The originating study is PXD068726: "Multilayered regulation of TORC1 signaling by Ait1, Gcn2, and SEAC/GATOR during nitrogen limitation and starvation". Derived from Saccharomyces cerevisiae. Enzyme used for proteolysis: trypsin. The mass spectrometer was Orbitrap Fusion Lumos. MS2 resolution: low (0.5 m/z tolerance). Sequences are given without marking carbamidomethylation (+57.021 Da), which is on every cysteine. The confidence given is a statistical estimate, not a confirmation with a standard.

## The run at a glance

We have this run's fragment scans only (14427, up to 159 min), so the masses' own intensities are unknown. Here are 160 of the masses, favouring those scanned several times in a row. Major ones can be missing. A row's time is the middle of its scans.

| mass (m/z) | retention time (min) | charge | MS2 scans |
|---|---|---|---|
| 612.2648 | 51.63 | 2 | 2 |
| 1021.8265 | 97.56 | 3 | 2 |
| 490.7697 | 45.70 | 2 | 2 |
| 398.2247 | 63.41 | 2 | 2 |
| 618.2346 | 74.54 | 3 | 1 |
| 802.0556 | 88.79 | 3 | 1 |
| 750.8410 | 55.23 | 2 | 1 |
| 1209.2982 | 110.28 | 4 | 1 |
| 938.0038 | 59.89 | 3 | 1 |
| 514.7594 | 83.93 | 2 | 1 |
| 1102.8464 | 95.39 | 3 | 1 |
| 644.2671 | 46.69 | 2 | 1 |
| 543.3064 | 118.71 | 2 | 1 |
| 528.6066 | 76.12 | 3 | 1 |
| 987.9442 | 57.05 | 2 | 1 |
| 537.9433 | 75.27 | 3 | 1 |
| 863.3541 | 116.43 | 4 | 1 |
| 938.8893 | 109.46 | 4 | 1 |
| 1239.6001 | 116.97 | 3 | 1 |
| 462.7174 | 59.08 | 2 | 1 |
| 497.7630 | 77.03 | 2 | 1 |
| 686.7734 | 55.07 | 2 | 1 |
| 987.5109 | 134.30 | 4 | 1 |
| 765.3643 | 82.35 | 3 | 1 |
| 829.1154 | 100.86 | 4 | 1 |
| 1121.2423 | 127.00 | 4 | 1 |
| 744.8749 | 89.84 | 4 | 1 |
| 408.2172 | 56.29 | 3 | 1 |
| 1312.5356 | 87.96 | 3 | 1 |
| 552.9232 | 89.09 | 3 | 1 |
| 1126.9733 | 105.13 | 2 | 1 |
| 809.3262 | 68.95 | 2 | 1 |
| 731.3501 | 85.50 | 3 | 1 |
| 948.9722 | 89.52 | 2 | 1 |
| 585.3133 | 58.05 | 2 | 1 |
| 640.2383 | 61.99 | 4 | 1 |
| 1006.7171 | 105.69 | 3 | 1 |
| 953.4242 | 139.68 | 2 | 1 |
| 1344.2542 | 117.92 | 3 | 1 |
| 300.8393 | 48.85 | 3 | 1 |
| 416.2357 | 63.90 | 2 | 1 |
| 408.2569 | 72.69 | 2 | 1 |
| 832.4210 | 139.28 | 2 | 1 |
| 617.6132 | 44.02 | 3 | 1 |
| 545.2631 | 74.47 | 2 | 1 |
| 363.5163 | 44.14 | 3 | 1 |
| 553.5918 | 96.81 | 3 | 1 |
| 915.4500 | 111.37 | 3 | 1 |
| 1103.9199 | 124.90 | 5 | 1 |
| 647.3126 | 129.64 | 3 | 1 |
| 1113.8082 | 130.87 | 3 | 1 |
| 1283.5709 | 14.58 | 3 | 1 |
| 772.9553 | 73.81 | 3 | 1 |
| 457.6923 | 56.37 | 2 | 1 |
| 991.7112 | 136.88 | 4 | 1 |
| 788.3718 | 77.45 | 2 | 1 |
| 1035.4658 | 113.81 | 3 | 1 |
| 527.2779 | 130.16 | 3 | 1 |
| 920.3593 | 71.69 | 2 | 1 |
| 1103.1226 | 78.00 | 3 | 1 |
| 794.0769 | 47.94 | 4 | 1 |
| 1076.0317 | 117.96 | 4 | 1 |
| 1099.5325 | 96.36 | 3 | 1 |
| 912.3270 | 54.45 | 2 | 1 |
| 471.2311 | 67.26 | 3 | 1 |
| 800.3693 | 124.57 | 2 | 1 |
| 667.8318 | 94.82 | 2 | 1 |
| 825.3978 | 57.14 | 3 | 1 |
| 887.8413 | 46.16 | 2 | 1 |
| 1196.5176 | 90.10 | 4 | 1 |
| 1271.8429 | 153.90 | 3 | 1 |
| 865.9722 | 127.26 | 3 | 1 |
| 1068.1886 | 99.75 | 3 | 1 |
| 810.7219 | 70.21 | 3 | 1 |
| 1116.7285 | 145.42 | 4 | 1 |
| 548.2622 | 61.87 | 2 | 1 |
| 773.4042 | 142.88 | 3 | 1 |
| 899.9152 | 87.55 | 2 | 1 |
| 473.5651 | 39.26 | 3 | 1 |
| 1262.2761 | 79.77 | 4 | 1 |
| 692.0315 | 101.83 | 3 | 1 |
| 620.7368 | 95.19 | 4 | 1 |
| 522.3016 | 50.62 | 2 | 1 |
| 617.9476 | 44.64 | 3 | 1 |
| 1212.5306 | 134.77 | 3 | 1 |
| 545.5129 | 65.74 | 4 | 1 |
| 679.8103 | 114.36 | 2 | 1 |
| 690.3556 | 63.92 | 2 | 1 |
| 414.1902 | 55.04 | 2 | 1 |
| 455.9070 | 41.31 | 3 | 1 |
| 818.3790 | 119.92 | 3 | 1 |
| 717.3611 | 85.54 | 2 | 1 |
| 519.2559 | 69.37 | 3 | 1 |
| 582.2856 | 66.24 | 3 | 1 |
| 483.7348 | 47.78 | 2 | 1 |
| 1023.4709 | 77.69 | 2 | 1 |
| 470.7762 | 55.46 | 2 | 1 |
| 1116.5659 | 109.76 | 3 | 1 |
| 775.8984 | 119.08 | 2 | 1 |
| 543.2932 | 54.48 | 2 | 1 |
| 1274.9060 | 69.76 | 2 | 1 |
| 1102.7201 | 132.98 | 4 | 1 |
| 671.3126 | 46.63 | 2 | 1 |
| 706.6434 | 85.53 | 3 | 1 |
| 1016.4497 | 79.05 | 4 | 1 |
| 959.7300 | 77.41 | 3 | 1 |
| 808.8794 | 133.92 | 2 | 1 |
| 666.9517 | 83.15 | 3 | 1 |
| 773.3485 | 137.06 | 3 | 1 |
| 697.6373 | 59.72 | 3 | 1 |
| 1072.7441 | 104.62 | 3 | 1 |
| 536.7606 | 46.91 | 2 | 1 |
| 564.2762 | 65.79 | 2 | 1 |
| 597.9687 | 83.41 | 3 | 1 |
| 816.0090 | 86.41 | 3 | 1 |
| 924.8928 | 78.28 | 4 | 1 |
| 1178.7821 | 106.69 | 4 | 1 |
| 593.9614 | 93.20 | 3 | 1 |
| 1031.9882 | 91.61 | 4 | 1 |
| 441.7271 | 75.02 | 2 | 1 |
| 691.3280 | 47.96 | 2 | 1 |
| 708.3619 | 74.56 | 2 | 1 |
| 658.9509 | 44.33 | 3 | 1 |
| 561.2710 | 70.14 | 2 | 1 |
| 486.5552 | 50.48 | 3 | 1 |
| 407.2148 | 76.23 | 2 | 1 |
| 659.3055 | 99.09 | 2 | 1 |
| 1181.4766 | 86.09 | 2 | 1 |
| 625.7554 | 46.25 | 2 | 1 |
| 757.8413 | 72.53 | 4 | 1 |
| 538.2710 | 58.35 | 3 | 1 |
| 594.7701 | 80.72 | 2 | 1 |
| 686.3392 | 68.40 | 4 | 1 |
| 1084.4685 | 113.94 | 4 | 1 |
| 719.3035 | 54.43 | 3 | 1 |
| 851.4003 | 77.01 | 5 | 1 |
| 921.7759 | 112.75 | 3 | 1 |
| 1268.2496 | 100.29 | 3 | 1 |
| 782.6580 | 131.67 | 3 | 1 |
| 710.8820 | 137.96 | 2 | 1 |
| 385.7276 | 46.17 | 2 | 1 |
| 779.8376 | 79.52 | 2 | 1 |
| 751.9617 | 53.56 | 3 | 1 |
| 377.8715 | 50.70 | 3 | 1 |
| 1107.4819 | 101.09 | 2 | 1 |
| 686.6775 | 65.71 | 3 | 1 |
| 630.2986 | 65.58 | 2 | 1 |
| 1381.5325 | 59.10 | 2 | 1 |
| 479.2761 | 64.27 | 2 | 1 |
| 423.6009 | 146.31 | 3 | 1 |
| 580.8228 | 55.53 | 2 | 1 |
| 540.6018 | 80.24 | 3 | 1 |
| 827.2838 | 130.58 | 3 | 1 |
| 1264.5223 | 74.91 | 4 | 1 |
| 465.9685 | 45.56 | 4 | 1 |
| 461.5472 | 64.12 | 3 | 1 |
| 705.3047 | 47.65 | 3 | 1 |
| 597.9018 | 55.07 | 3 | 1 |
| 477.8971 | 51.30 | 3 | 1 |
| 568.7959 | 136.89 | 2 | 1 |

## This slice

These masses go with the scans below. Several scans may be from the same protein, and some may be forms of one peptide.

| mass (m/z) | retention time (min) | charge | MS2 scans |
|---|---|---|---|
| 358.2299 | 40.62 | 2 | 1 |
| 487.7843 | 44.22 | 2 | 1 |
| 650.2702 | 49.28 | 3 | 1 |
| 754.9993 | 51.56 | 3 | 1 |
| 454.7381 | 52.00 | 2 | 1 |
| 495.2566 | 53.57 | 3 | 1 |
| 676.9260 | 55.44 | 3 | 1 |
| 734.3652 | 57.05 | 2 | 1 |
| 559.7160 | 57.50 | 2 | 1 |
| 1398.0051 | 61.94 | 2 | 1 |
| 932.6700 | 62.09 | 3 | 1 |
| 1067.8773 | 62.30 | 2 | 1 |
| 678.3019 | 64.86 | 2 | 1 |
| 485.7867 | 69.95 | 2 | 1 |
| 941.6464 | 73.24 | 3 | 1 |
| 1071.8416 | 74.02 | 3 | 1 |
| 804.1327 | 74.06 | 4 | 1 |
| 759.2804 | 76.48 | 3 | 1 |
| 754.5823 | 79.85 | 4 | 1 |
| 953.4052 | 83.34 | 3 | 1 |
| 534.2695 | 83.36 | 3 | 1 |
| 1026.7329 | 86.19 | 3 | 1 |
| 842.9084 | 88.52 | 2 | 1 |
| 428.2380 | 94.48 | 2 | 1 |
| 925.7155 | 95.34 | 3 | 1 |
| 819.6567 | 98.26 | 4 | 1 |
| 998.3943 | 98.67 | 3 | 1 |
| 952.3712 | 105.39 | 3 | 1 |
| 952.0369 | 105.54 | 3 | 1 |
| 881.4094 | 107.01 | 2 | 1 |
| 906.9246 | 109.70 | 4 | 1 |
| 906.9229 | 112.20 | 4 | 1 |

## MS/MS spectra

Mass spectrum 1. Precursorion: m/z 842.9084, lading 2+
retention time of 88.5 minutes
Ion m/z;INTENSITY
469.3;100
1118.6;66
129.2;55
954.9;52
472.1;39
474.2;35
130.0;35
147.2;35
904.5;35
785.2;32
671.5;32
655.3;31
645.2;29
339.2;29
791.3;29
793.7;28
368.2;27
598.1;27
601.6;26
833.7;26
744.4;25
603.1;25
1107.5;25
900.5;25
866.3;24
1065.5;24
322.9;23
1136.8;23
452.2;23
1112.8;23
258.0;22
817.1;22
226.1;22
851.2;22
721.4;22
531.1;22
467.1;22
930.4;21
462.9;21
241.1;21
Fragment annotation:
147.2 y1 +K
645.2 y6
1118.6 y10
258.0 b2 +KE
129.2 y1-H2O
601.6 y11-H3PO4++
241.1 b2-NH3
368.2 b3-H2O
469.3 b4-H3PO4
472.1 b8-H3PO4++
671.5 b12-H3PO4++
833.7 p-H2O++
Plausible peptides:
  KEQT[Phospho]PFNDIQSAVK 99%

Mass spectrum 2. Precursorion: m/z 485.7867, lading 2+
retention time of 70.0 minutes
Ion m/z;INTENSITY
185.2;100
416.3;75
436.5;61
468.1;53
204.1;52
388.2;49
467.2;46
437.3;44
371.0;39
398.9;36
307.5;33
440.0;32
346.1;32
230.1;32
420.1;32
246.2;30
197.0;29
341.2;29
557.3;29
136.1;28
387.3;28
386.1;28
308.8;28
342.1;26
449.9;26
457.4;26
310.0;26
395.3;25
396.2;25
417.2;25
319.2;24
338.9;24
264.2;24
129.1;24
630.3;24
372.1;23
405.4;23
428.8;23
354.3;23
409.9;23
Fragment annotation:
204.1 y2 +GK
319.2 y3 +D
416.3 y4 +P
630.3 y6 +IT
341.2 b3 +LVQ
129.1 y1-H2O
185.2 a2
417.2 y4 isotope
Plausible peptides:
  LVQITPDGK 95%

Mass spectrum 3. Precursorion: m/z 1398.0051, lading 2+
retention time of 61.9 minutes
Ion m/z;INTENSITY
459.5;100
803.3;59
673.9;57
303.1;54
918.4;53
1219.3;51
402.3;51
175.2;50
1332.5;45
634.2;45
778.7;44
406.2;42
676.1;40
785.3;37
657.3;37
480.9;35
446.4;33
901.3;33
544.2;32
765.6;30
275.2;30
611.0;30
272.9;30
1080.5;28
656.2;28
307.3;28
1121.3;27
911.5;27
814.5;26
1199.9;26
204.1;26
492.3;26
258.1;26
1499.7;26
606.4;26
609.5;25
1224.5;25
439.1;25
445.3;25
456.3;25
Fragment annotation:
175.2 y1 +R
303.1 y2 +Q
402.3 y3 +V
459.5 y4 +G
803.3 y7 +ENT
918.4 y8 +D
634.2 b6-NH3
1332.5 y12-H3PO4 or y23++
Plausible peptides:
  MSACNSNENNENDDS[Phospho]DDENTGVQR 70%
  MSACNS[Phospho]NENNENDDSDDENTGVQR 10%
  MS[Phospho]ACNSNENNENDDSDDENTGVQR 5%

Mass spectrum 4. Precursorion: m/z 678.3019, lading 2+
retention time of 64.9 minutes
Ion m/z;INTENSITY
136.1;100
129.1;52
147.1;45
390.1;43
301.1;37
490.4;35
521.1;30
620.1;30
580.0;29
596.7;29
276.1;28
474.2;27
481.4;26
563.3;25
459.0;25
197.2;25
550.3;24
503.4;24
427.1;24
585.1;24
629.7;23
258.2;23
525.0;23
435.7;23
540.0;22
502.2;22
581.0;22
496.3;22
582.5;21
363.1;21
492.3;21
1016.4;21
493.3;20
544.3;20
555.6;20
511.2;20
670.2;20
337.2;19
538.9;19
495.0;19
Fragment annotation:
147.1 y1 +K
276.1 y2 +E
390.1 y3 +N
503.4 y4 +L
474.2 y8++
129.1 y1-H2O
258.2 y2-H2O
1016.4 y9-H3PO4
629.7 p-H3PO4++
Plausible peptides:
  QLS[Phospho]DTNNLNEK 55%
  QLSDT[Phospho]NNLNEK 45%

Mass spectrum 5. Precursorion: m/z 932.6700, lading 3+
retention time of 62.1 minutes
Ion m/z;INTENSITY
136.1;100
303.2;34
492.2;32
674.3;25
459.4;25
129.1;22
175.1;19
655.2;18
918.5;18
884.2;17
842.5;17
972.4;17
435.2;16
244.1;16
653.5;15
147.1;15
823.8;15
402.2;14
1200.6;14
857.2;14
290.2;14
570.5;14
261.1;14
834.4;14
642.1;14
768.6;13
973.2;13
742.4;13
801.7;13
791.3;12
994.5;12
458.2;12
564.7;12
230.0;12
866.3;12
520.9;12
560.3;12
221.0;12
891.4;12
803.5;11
Fragment annotation:
175.1 y1 +R
303.2 y2 +Q
402.2 y3 +V
459.4 y4 +G
560.3 y5 +T
803.5 y7 +EN
918.5 y8 +D
1200.6 y10 +S[Phospho]D
290.2 b3 +MSA
866.3 a8
674.3 y6 or b12-H2O++
Plausible peptides:
  MSACNSNENNENDDS[Phospho]DDENTGVQR at M+1 15%
  MSACN[Deamidated]S[Phospho]NENNENDDSDDENTGVQR 15%
  MSACNS[Phospho]NENNEN[Deamidated]DDSDDENTGVQR 10%
  MSACNS[Phospho]NENN[Deamidated]ENDDSDDENTGVQR 10%

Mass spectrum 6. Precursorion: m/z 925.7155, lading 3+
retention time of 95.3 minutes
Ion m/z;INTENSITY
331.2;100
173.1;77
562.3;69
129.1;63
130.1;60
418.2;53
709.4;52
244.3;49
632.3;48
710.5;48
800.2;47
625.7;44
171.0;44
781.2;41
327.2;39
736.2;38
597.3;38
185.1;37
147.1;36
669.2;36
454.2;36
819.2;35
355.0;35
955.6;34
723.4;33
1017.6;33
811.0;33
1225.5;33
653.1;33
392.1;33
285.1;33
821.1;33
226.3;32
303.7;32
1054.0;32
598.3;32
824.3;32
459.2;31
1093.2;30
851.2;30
Fragment annotation:
147.1 y1 +K
331.2 y3 +PS
418.2 y4 +S
562.3 y6 +GS
709.4 y7 +F
824.3 y8 +D
459.2 b5
129.1 y1-H2O
327.2 b4-H2O
173.1 a2
Plausible peptides:
  EAGSNSSNAISLDDDDDDEDFGSSPSK at M+1 90%

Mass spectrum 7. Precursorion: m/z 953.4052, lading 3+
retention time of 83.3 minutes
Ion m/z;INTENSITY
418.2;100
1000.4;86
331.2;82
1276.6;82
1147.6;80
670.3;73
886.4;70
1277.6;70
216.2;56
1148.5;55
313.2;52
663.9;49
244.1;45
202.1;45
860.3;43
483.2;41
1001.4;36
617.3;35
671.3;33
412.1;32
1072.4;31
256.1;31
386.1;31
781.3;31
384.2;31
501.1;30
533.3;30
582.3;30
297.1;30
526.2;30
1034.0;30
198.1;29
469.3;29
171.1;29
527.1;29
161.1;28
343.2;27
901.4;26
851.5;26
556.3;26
Fragment annotation:
331.2 y3 +PSK
418.2 y4 +S
533.3 y5 +D
670.3 y6 +H
886.4 y8 +SE
1000.4 y9 +N
1147.6 y10 +F
1276.6 y11 +E
617.3 b6
860.3 b9 +GDA
901.4 y17-H3PO4++
1072.4 y21-H3PO4++
171.1 b2-H2O
386.1 b4-H2O
161.1 a2
501.1 b5-NH3 or y9++
781.3 y22+++ or y7-H2O
671.3 y6 isotope
1001.4 y9 isotope
1148.5 y10 isotope
1277.6 y11 isotope
Plausible peptides:
  TSQSNVGDAVGNADS[Phospho]VEFNSEHDSPSK 90%

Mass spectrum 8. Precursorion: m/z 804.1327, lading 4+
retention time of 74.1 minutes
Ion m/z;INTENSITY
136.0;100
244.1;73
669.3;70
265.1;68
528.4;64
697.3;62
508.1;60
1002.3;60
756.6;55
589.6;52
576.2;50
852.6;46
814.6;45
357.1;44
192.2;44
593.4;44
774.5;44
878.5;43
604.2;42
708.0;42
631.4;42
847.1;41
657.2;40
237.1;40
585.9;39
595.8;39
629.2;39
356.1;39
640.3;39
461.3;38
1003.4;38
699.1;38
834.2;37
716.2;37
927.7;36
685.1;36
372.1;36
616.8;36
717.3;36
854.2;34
Fragment annotation:
1002.3 y9
265.1 b2 +YT
508.1 b4 +DQ
356.1 y3-H2O
237.1 a2
136.0 immonium Y
1003.4 y9 isotope
Plausible peptides:
  YTDQITEYNNNRIENAQGSGNNQNTQVK 60%

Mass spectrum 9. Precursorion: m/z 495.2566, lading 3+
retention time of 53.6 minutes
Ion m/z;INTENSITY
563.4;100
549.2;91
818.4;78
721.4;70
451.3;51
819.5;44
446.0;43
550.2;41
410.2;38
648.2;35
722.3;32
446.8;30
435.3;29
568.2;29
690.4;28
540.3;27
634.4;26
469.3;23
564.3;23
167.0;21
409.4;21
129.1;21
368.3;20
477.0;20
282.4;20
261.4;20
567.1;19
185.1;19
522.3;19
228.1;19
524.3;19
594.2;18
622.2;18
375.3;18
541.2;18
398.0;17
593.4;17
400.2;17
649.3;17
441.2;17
Fragment annotation:
563.4 y4
282.4 y4++
634.4 y5 +A
721.4 y6 +S
818.4 y7 +P
410.2 y7++
228.1 b2 +RA
567.1 b5 +S[Phospho]AT
368.3 b4-H3PO4
469.3 b5-H3PO4
549.2 b5-H2O
129.1 a1 or y1-H2O
550.2 b5-H2O isotope
564.3 y4 isotope
722.3 y6 isotope
819.5 y7 isotope
Plausible peptides:
  RAS[Phospho]ATVPSAPYRK 98%

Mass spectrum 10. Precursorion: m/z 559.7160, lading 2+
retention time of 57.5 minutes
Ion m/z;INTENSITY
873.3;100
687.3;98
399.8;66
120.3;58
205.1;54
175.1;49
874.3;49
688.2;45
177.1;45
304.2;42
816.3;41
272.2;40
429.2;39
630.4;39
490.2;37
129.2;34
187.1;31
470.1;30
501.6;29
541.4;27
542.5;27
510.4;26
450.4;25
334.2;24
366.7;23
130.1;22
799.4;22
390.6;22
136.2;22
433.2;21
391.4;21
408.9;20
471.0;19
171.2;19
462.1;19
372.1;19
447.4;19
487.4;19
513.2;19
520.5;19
Fragment annotation:
175.1 y1 +R
304.2 y2 +E
433.2 y3 +E
490.2 y4 +G
205.1 b2 +FG
334.2 b3 +E
462.1 b5 +GA
630.4 y6-H3PO4
687.3 y7-H3PO4
816.3 y8-H3PO4
408.9 y8-H3PO4++
873.3 y9-H3PO4
187.1 b2-H2O
177.1 a2
688.2 y7-H3PO4 isotope
874.3 y9-H3PO4 isotope
Plausible peptides:
  FGEGAS[Phospho]GEER 99%

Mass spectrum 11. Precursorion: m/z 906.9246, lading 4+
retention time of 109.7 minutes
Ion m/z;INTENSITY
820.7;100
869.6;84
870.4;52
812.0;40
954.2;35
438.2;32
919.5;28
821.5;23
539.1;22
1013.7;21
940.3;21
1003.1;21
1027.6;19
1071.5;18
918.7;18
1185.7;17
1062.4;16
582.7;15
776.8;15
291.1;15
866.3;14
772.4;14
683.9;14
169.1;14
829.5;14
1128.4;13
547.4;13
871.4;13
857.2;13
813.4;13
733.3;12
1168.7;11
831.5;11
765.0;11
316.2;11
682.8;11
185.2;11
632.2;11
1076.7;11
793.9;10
Fragment annotation:
291.1 y3 +GSK
438.2 y4 +F
539.1 y5 +T
866.3 y8 +NNV
1013.7 y9 +F
632.2 b11++
733.3 b13++ +SD
776.8 b14++ +S
869.6 b16++ +AD
919.5 b17++ +V
813.4 b8-H3PO4
820.7 b16-H3PO4++
954.2 b19-H3PO4++
1168.7 b22-H2O++
1071.5 b21-H3PO4++ or y21-H2O++
Plausible peptides:
  RSN[Deamidated]GQS[Phospho]LSPVRSDSADVPAFSNSNGFNNVTFGSK 80%

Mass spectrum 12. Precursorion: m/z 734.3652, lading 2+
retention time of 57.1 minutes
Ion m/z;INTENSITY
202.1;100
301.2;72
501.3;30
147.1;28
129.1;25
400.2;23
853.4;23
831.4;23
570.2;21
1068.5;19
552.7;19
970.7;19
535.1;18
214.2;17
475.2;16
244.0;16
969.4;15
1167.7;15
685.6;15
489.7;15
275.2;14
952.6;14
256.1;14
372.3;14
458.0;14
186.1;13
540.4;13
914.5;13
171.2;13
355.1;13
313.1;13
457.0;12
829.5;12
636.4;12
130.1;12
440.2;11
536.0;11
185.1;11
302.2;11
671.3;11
Fragment annotation:
147.1 y1 +K
275.2 y2 +K
501.3 y4 +PE
969.4 y8
1068.5 y9 +V
202.1 b2 +SN
301.2 b3 +V
400.2 b4 +V
129.1 y1-H2O
970.7 y9-H3PO4
185.1 b2-NH3
372.3 a4
570.2 b6 or y5-H3PO4
685.6 p-H3PO4++
Plausible peptides:
  SNVVVAETS[Phospho]PEKK 80%
  SNVVVAET[Phospho]SPEKK 15%

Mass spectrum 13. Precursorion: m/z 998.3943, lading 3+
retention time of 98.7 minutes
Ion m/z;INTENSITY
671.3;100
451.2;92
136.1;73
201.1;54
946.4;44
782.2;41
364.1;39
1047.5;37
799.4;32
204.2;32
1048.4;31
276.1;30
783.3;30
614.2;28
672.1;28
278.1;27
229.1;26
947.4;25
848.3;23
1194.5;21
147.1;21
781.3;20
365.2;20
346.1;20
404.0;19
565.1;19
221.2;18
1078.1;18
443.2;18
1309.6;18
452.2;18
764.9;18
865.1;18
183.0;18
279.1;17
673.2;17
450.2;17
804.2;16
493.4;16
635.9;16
Fragment annotation:
147.1 y1 +K
204.2 y2 +G
364.1 y3 +C
183.0 y3++
451.2 y4 +S
614.2 y5 +Y
671.3 y6 +G
799.4 y7 +Q
946.4 y8 +F
1047.5 y9 +T
1194.5 y10 +F
1309.6 y11 +D
229.1 b2 +EV
635.9 b10++
346.1 y3-H2O
781.3 y7-H2O
1078.1 y18-H2O++
201.1 a2
136.1 immonium Y
452.2 y4 isotope
672.1 y6 isotope
947.4 y8 isotope
Plausible peptides:
  EVYNSNNCECDQGNDFTFQGYSCGK 99%

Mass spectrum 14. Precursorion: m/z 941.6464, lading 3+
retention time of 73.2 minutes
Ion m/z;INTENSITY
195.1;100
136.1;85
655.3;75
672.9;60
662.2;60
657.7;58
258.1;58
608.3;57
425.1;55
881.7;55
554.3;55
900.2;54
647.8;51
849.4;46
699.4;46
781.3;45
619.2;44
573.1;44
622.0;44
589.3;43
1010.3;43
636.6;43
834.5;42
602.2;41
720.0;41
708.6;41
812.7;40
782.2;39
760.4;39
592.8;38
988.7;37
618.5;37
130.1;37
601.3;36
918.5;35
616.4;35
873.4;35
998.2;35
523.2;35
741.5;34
Fragment annotation: nothing assigned
Plausible peptides: unknown

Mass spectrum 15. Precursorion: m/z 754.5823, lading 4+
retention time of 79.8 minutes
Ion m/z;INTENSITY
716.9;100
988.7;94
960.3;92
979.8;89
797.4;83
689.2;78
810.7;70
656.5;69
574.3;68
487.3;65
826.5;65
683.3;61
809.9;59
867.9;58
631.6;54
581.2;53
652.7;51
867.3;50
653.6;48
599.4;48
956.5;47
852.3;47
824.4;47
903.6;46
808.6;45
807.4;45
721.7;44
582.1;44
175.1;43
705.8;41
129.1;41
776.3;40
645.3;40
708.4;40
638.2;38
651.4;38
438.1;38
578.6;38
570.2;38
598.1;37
Fragment annotation:
175.1 y1 +R
487.3 y4 +PSK
574.3 y5 +S
689.2 y6 +D
826.5 y7 +H
809.9 y14++
867.3 y15++ +D
960.3 y17++ +NA
988.7 y18++ +G
598.1 b5
807.4 b17-H3PO4++
Plausible peptides:
  TSQS[Phospho]NVGDAVGNADSVEFNSEHDSPSKR at M+1 40%
  TS[Phospho]QSNVGDAVGNADSVEFNSEHDSPSKR at M+1 30%
  T[Phospho]SQSNVGDAVGNADSVEFNSEHDSPSKR at M+1 25%

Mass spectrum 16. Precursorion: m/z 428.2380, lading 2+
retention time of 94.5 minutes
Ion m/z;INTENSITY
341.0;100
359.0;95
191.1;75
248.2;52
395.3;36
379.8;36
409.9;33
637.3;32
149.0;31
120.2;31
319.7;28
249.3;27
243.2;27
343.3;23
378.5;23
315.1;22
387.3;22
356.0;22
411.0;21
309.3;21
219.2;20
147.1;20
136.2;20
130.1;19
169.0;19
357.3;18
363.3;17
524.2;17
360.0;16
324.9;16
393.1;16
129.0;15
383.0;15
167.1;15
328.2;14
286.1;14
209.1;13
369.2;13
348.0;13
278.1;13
Fragment annotation:
147.1 y1 +K
248.2 y2 +T
395.3 y3 +F
524.2 y4 +E
637.3 y5 +L
219.2 b2 +AF
130.1 y1-NH3
191.1 a2
120.2 immonium F
Plausible peptides:
  AFLEFTK 99%

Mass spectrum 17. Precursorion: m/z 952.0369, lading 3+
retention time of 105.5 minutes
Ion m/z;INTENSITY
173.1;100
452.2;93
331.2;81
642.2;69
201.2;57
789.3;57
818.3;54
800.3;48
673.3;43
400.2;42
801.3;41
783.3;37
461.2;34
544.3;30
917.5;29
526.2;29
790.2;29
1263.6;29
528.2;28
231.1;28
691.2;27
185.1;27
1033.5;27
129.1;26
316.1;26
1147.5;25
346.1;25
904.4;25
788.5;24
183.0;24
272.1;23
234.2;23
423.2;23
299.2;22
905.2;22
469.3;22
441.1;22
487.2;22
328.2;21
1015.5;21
Fragment annotation:
234.2 y2 +SK
331.2 y3 +P
642.2 y6 +GSS[Phospho]
789.3 y7 +F
904.4 y8 +D
1263.6 y11 +DDE
201.2 b2 +EA
818.3 b9
129.1 y1-H2O
400.2 y4-H3PO4
487.2 y5-H3PO4
544.3 y6-H3PO4
691.2 y7-H3PO4
346.1 y7-H3PO4++
1015.5 y9-H2O
183.0 b2-H2O
441.1 b5-H2O
528.2 b6-H2O
800.3 b9-H2O
173.1 a2
1033.5 y9 or b20++
790.2 y7 isotope
Plausible peptides:
  EAGSNSSNAISLDDDDDDEDFGSS[Phospho]PSK 85%

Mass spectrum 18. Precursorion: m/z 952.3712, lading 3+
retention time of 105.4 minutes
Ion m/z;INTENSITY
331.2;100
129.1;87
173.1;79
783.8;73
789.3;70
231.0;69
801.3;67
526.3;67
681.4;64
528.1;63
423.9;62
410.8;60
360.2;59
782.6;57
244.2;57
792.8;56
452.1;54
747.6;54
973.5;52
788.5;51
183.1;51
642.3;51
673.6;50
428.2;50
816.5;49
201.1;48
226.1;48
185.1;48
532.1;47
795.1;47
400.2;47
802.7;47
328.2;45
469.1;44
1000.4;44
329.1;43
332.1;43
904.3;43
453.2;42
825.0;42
Fragment annotation:
331.2 y3 +PSK
642.3 y6 +GSS[Phospho]
789.3 y7 +F
904.3 y8 +D
747.6 y13++
201.1 b2 +EA
681.4 b14++
129.1 y1-H2O
400.2 y4-H3PO4
173.1 a2
Plausible peptides:
  EAGSNSSNAISLDDDDDDEDFGSS[Phospho]PSK at M+1 85%

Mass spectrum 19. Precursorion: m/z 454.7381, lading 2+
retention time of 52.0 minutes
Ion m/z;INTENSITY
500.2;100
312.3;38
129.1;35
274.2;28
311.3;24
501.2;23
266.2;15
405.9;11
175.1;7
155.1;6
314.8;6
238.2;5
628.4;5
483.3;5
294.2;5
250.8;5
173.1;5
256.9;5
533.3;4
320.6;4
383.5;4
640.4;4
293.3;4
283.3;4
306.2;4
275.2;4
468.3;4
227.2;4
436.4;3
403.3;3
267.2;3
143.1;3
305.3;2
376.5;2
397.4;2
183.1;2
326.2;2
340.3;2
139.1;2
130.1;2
Fragment annotation:
175.1 y1 +R
274.2 y2 +V
403.3 y3 +E
500.2 y4 +P
628.4 y5 +K
483.3 y4-NH3
183.1 b2-H3PO4
311.3 b3-H3PO4
405.9 p-H3PO4++
501.2 y4 isotope
Plausible peptides:
  S[Phospho]LKPEVR 99%

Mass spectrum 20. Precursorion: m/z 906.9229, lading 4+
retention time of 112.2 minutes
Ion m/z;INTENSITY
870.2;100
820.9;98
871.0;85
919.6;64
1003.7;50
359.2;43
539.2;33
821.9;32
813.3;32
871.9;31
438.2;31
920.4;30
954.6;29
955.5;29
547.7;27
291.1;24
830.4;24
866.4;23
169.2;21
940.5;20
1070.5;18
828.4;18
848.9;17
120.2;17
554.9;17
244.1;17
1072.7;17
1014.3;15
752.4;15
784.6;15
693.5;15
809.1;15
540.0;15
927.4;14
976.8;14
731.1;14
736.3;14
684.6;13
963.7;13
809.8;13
Fragment annotation:
291.1 y3 +GSK
438.2 y4 +F
539.2 y5 +T
752.4 y7 +NV
866.4 y8 +N
1070.5 y10 +GF
244.1 b2 +RS
830.4 b8
736.3 b14++
813.3 b8-NH3
927.4 b9 or b18++
120.2 immonium F
Plausible peptides:
  RSNGQSLSPVRSDSADVPAFS[Phospho]NSN[Deamidated]GFNNVTFGSK 55%
  RSN[Deamidated]GQSLSPVRSDSADVPAFS[Phospho]NSNGFNNVTFGSK 20%
  RSNGQSLSPVRSDSADVPAFS[Phospho]N[Deamidated]SNGFNNVTFGSK 10%

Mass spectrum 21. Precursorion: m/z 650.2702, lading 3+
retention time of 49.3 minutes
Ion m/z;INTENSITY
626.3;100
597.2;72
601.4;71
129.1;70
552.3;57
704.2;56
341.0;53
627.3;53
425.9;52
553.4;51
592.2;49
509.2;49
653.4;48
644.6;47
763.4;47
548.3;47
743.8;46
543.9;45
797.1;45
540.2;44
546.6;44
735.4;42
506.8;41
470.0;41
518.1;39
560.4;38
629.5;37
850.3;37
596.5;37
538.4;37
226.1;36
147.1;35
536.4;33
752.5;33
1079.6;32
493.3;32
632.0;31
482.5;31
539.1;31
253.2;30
Fragment annotation:
626.3 y5
763.4 y6 +H
850.3 y7 +S
540.2 y9++ +NN
597.2 y10++ +N
653.4 y11++ +L
704.2 y12++ +T
470.0 y12+++
493.3 b9++
644.6 p-H2O+++
627.3 y5 isotope
Plausible peptides:
  S[Phospho]SSSNTLNNNSHSYSNR 45%
  SS[Phospho]SSNTLNNNSHSYSNR 20%
  SSS[Phospho]SNTLNNNSHSYSNR 15%
  SSSS[Phospho]NTLNNNSHSYSNR 10%

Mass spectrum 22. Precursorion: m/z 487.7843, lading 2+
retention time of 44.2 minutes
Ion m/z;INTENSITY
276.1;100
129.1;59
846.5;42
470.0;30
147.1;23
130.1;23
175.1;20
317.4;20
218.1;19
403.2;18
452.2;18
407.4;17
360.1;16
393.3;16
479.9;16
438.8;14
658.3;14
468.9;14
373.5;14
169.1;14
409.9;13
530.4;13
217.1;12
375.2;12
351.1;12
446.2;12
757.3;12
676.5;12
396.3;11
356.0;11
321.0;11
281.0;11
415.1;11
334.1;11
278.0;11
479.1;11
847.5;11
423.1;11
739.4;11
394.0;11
Fragment annotation:
147.1 y1 +K
218.1 y2 +A
446.2 y4 +EV
676.5 y6 +TE
846.5 y8 +GI
658.3 b6
757.3 b7 +V
129.1 y1-H2O
169.1 b2-NH3
739.4 b7-H2O
847.5 y8 isotope
Plausible peptides:
  KGITEEVAK 99%

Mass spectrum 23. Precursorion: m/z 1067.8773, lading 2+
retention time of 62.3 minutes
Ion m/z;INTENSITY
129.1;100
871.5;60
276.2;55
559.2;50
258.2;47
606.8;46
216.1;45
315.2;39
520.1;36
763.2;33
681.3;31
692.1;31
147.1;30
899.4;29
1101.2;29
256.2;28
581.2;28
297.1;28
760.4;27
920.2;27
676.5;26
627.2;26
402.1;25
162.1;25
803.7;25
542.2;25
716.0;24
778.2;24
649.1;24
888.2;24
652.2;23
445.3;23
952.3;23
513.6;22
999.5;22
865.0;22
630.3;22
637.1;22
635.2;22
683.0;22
Fragment annotation:
147.1 y1 +K
276.2 y2 +E
520.1 y4 +ED
635.2 y5 +D
216.1 b2 +SK
315.2 b3 +V
559.2 b5 +ED
630.3 b6 +A
129.1 y1-H2O
297.1 b3-H2O
542.2 b5-NH3
Plausible peptides:
  SKVEDAEY[Phospho]ESS[Phospho]DDEDEK 45%
  SKVEDAEY[Phospho]ES[Phospho]SDDEDEK 40%
  SKVEDAEYES[Phospho]S[Phospho]DDEDEK 10%

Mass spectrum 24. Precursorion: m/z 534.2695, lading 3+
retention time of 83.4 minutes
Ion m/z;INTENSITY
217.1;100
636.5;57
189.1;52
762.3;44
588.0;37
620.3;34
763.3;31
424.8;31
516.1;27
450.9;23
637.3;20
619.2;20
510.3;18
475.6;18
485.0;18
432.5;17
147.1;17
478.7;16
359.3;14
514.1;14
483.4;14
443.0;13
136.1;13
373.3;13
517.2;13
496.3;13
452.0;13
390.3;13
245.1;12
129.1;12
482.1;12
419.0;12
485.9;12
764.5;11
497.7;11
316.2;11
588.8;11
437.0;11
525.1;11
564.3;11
Fragment annotation:
147.1 y1 +K
564.3 y5
762.3 y7 +PT
478.7 y9++ +GH
514.1 y10++ +A
588.0 y11++ +F
636.5 y12++ +P
424.8 y12+++
217.1 b2 +SE
129.1 y1-H2O
510.3 b10-H2O++
189.1 a2
Plausible peptides:
  SELPFAGHPTIGSCK 99%

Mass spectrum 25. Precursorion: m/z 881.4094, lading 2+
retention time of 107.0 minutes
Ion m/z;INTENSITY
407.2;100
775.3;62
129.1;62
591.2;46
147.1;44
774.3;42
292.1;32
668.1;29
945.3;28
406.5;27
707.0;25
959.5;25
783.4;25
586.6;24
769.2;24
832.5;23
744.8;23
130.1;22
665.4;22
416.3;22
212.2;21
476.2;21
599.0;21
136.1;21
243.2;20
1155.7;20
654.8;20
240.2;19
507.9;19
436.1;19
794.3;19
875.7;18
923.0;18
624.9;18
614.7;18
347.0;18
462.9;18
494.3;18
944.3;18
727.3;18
Fragment annotation:
147.1 y1 +K
407.2 y3 +PY
494.3 y4 +S
591.2 y5 +P
1155.7 y10
292.1 b2 +KY
129.1 y1-H2O
476.2 y4-H2O
774.3 y7-NH3
959.5 b8-H3PO4
136.1 immonium Y
Plausible peptides:
  KYS[Phospho]FNYSSLPSPYK at M+1 35%
  KYSFNYSS[Phospho]LPSPYK at M+1 25%
  KYSFNYS[Phospho]SLPSPYK at M+1 20%
  KYSFNY[Phospho]SSLPSPYK at M+1 5%

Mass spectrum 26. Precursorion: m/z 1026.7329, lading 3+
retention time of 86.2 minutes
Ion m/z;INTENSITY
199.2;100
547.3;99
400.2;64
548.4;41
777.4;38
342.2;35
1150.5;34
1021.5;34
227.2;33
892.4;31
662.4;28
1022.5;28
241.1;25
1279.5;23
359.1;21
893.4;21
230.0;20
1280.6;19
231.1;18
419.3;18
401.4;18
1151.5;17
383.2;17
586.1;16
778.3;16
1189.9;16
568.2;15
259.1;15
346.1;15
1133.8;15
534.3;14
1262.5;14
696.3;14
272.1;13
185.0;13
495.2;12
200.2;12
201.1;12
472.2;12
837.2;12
Fragment annotation:
400.2 y3 +PRK
547.3 y4 +F
662.4 y5 +D
777.4 y6 +D
892.4 y7 +D
1021.5 y8 +E
1150.5 y9 +E
1279.5 y10 +E
227.2 b2 +II
342.2 b3 +D
383.2 y3-NH3
696.3 b6-NH3
199.2 a2
1262.5 y10-NH3 or y21-H3PO4++
401.4 y3 isotope
548.4 y4 isotope
778.3 y6 isotope
893.4 y7 isotope
1022.5 y8 isotope
1151.5 y9 isotope
1280.6 y10 isotope
Plausible peptides:
  IIDNEQS[Phospho]DAEEDDDEEEEDDDFPRK at M+1 90%

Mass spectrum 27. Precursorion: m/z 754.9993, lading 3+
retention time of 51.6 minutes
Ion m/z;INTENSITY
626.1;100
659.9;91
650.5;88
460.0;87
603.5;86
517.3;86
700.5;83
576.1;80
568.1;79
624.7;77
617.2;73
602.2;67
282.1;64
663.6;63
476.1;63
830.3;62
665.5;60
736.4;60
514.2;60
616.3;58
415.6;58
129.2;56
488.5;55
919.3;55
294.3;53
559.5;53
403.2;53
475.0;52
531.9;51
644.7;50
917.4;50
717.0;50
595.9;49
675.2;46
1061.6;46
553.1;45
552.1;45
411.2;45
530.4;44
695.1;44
Fragment annotation:
552.1 y10++
294.3 b2 +HR
403.2 b7++
919.3 b8 +N
517.3 b9++ +N
553.1 b10++ +A
624.7 b12++ +GS
717.0 b14++ +SP
129.2 y1-H2O
830.3 y8-H3PO4
917.4 y9-H3PO4
Plausible peptides:
  HRPGDIENNAGSSPDS[Phospho]ATTEK 35%
  HRPGDIENNAGSSPDSAT[Phospho]TEK 35%
  HRPGDIENNAGSSPDSATT[Phospho]EK 20%
  HRPGDIENNAGSS[Phospho]PDSATTEK 5%

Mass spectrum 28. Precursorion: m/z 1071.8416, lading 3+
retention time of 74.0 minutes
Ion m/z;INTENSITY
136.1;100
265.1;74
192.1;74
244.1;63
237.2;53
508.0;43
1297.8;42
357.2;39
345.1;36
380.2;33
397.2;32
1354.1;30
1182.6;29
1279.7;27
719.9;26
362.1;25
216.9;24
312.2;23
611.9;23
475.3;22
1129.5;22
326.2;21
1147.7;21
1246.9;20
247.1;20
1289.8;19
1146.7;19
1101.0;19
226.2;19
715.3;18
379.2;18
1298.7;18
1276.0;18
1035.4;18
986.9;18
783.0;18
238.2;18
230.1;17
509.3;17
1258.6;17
Fragment annotation:
475.3 y4
1146.7 y11
986.9 y18++
1101.0 y20++ +NN
1246.9 y22++ +EY
1354.1 y24++ +IT
265.1 b2 +YT
380.2 b3 +D
357.2 y3-NH3
1129.5 y11-NH3
247.1 b2-H2O
362.1 b3-H2O
237.2 a2
508.0 b4 or b8++
136.1 immonium Y
Plausible peptides:
  YTDQITEYNNNRIENAQGSGNNQNTQVK 90%

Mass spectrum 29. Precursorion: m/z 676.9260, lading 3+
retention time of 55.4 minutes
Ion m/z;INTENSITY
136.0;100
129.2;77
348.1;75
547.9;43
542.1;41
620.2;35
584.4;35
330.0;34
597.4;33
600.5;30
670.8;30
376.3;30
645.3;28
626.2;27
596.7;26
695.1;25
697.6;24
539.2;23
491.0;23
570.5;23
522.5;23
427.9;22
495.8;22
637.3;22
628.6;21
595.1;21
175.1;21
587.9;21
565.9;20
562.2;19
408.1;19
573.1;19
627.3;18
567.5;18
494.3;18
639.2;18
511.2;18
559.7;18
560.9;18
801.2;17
Fragment annotation:
175.1 y1 +R
376.3 y3 +SN
539.2 y4 +Y
801.2 y13++
587.9 y10-H3PO4++
695.1 y12-H3PO4++
626.2 y5 or b6-H2O
136.0 immonium Y
Plausible peptides:
  SS[Phospho]SSNTLNNNS[Phospho]HSYSNR 20%
  S[Phospho]SSSNTLNNNS[Phospho]HSYSNR 15%
  SSS[Phospho]SNTLNNNS[Phospho]HSYSNR 10%
  SSSS[Phospho]NTLNNNS[Phospho]HSYSNR 10%

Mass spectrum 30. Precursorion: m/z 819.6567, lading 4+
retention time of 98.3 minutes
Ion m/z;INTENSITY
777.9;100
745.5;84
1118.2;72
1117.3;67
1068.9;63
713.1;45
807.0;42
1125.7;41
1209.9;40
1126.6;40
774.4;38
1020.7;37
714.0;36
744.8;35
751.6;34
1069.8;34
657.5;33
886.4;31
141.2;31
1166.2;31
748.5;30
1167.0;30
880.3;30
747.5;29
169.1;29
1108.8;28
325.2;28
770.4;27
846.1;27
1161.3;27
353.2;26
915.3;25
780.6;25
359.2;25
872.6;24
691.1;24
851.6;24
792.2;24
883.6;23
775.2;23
Fragment annotation:
359.2 y3 +SPR
747.5 y7
880.3 y15++
1118.2 y19++
872.6 y23+++
169.1 b2 +AP
1125.7 y11-H3PO4
691.1 y13-H3PO4++
1020.7 y18-H3PO4++
1209.9 y22-H3PO4++
883.6 y24-H3PO4+++
325.2 b4-H2O
141.2 a2
1166.2 b22-H3PO4++ or y21-H3PO4++
Plausible peptides:
  APSSVSMVSPPPLHKNS[Phospho]RVPS[Phospho]LVATSESPR at M+1 85%

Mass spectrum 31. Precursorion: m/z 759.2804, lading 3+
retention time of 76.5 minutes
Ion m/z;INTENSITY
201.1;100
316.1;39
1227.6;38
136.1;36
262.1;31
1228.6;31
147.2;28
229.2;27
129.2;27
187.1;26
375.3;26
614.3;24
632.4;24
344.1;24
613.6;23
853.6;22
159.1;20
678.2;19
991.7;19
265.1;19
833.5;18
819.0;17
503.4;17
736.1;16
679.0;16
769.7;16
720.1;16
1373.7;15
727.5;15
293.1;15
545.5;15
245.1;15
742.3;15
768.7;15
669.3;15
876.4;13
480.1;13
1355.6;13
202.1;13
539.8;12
Fragment annotation:
147.2 y1 +K
262.1 y2 +D
375.3 y3 +L
503.4 y4 +K
632.4 y5 +E
876.4 y7 +ED
229.2 b2 +VE
344.1 b3 +D
129.2 y1-H2O
245.1 y2-NH3
201.1 a2
316.1 a3
136.1 immonium Y
Plausible peptides:
  VEDAEYES[Phospho]S[Phospho]DDEDEKLDK 55%
  VEDAEY[Phospho]ES[Phospho]SDDEDEKLDK 20%
  VEDAEY[Phospho]ESS[Phospho]DDEDEKLDK 20%

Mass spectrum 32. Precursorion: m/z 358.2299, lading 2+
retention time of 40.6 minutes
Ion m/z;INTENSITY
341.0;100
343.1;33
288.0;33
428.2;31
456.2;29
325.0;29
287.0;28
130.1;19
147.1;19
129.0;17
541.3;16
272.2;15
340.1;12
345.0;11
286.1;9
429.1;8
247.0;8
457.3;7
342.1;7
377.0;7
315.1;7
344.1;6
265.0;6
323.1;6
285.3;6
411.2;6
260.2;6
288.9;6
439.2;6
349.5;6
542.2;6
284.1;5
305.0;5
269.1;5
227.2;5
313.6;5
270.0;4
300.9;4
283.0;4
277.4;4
Fragment annotation: nothing assigned
Plausible peptides: none found

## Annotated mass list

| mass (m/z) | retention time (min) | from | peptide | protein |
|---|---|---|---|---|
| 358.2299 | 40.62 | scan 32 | unlabelled | - |
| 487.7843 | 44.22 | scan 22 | KGITEEVAK | RPL24A (or a close relative) |
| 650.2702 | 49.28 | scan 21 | S[Phospho]SSSNTLNNNSHSYSNR (site uncertain) | ART5 |
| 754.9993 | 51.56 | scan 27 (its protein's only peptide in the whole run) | HRPGDIENNAGSSPDS[Phospho]ATTEK (site uncertain) | PDR15 (rests on one peptide) |
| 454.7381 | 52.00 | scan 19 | S[Phospho]LKPEVR | RPL24A (or a close relative) |
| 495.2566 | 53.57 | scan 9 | RAS[Phospho]ATVPSAPYRK | NUP60 |
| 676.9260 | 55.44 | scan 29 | SS[Phospho]SSNTLNNNS[Phospho]HSYSNR (only a guess) | ART5, if the peptide is right |
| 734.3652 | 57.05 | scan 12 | SNVVVAETS[Phospho]PEKK (site uncertain) | NUP60 |
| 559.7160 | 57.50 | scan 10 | FGEGAS[Phospho]GEER | PUP2 |
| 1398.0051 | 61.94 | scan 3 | MSACNSNENNENDDS[Phospho]DDENTGVQR (site uncertain) | PCL6 |
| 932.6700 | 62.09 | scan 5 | MSACNSNENNENDDS[Phospho]DDENTGVQR at M+1 (only a guess) | PCL6, if the peptide is right |
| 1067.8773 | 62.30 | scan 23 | SKVEDAEY[Phospho]ESS[Phospho]DDEDEK (site uncertain) | RRP5 |
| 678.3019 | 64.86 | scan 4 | QLS[Phospho]DTNNLNEK (site uncertain) | PCL6 |
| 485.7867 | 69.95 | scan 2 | LVQITPDGK | SEC31 |
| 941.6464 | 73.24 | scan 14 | unlabelled | - |
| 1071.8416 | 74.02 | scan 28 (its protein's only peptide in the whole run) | YTDQITEYNNNRIENAQGSGNNQNTQVK | TRL1 (rests on one peptide) |
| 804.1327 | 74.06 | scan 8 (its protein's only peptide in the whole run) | YTDQITEYNNNRIENAQGSGNNQNTQVK (uncertain) | TRL1, if the peptide is right (rests on one peptide) |
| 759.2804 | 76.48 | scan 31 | VEDAEYES[Phospho]S[Phospho]DDEDEKLDK (site uncertain) | RRP5 |
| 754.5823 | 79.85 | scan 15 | TSQS[Phospho]NVGDAVGNADSVEFNSEHDSPSKR at M+1 (site uncertain) | ITR1 |
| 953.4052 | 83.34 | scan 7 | TSQSNVGDAVGNADS[Phospho]VEFNSEHDSPSK | ITR1 |
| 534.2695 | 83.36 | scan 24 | SELPFAGHPTIGSCK | YHI9 |
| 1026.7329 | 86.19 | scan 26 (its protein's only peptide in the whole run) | IIDNEQS[Phospho]DAEEDDDEEEEDDDFPRK at M+1 | RRP15 (rests on one peptide) |
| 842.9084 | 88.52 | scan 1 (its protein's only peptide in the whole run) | KEQT[Phospho]PFNDIQSAVK | UPC2 (rests on one peptide) |
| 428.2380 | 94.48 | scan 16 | AFLEFTK | YHI9 |
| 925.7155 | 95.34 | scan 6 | EAGSNSSNAISLDDDDDDEDFGSSPSK at M+1 | TFA2 |
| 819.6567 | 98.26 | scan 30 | APSSVSMVSPPPLHKNS[Phospho]RVPS[Phospho]LVATSESPR at M+1 | SEC31 |
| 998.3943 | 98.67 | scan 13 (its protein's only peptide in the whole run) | EVYNSNNCECDQGNDFTFQGYSCGK | KRE2 (rests on one peptide) |
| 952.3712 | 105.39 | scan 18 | EAGSNSSNAISLDDDDDDEDFGSS[Phospho]PSK at M+1 | TFA2 |
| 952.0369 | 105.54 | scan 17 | EAGSNSSNAISLDDDDDDEDFGSS[Phospho]PSK | TFA2 |
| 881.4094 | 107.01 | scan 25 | KYS[Phospho]FNYSSLPSPYK at M+1 (site uncertain) | NUP60 |
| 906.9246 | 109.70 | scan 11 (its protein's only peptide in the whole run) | RSN[Deamidated]GQS[Phospho]LSPVRSDSADVPAFSNSNGFNNVTFGSK (uncertain) | NUP53, if the peptide is right (rests on one peptide) |
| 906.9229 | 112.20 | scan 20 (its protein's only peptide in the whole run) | RSNGQSLSPVRSDSADVPAFS[Phospho]NSN[Deamidated]GFNNVTFGSK (uncertain) | NUP53 (rests on one peptide) |

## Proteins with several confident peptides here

- Scans 2 and 30: 2 peptides of Protein transport protein SEC31 (SEC31, P38968). These scans cover residues 392-400 and 972-1001 of its 1273 residues.
- Scans 3 and 4: 2 peptides of PHO85 cyclin-6 (PCL6, P40038). These scans cover residues 122-132 and 298-321 of its 420 residues. Scan 5 may belong here too.
- Scans 7 and 15: 2 peptides of Myo-inositol transporter 1 (ITR1, P30605). These scans cover residues 12-39 of its 584 residues.
- Scans 9, 12 and 25: 3 peptides of Nucleoporin NUP60 (NUP60, P39705). These scans cover residues 8-20, 212-225 and 374-386 of its 539 residues.
- Scans 16 and 24: 2 peptides of Uncharacterized isomerase YHI9 (YHI9, P38765). These scans cover residues 75-96 of its 294 residues.
- Scans 19 and 22: 2 peptides of Large ribosomal subunit protein eL24A (RPL24A, P04449). These scans cover residues 61-69 and 95-101 of its 155 residues. Each could also come from a close relative.
- Scans 23 and 31: 2 peptides of rRNA biogenesis protein RRP5 (RRP5, Q05022). These scans cover residues 178-197 of its 1729 residues.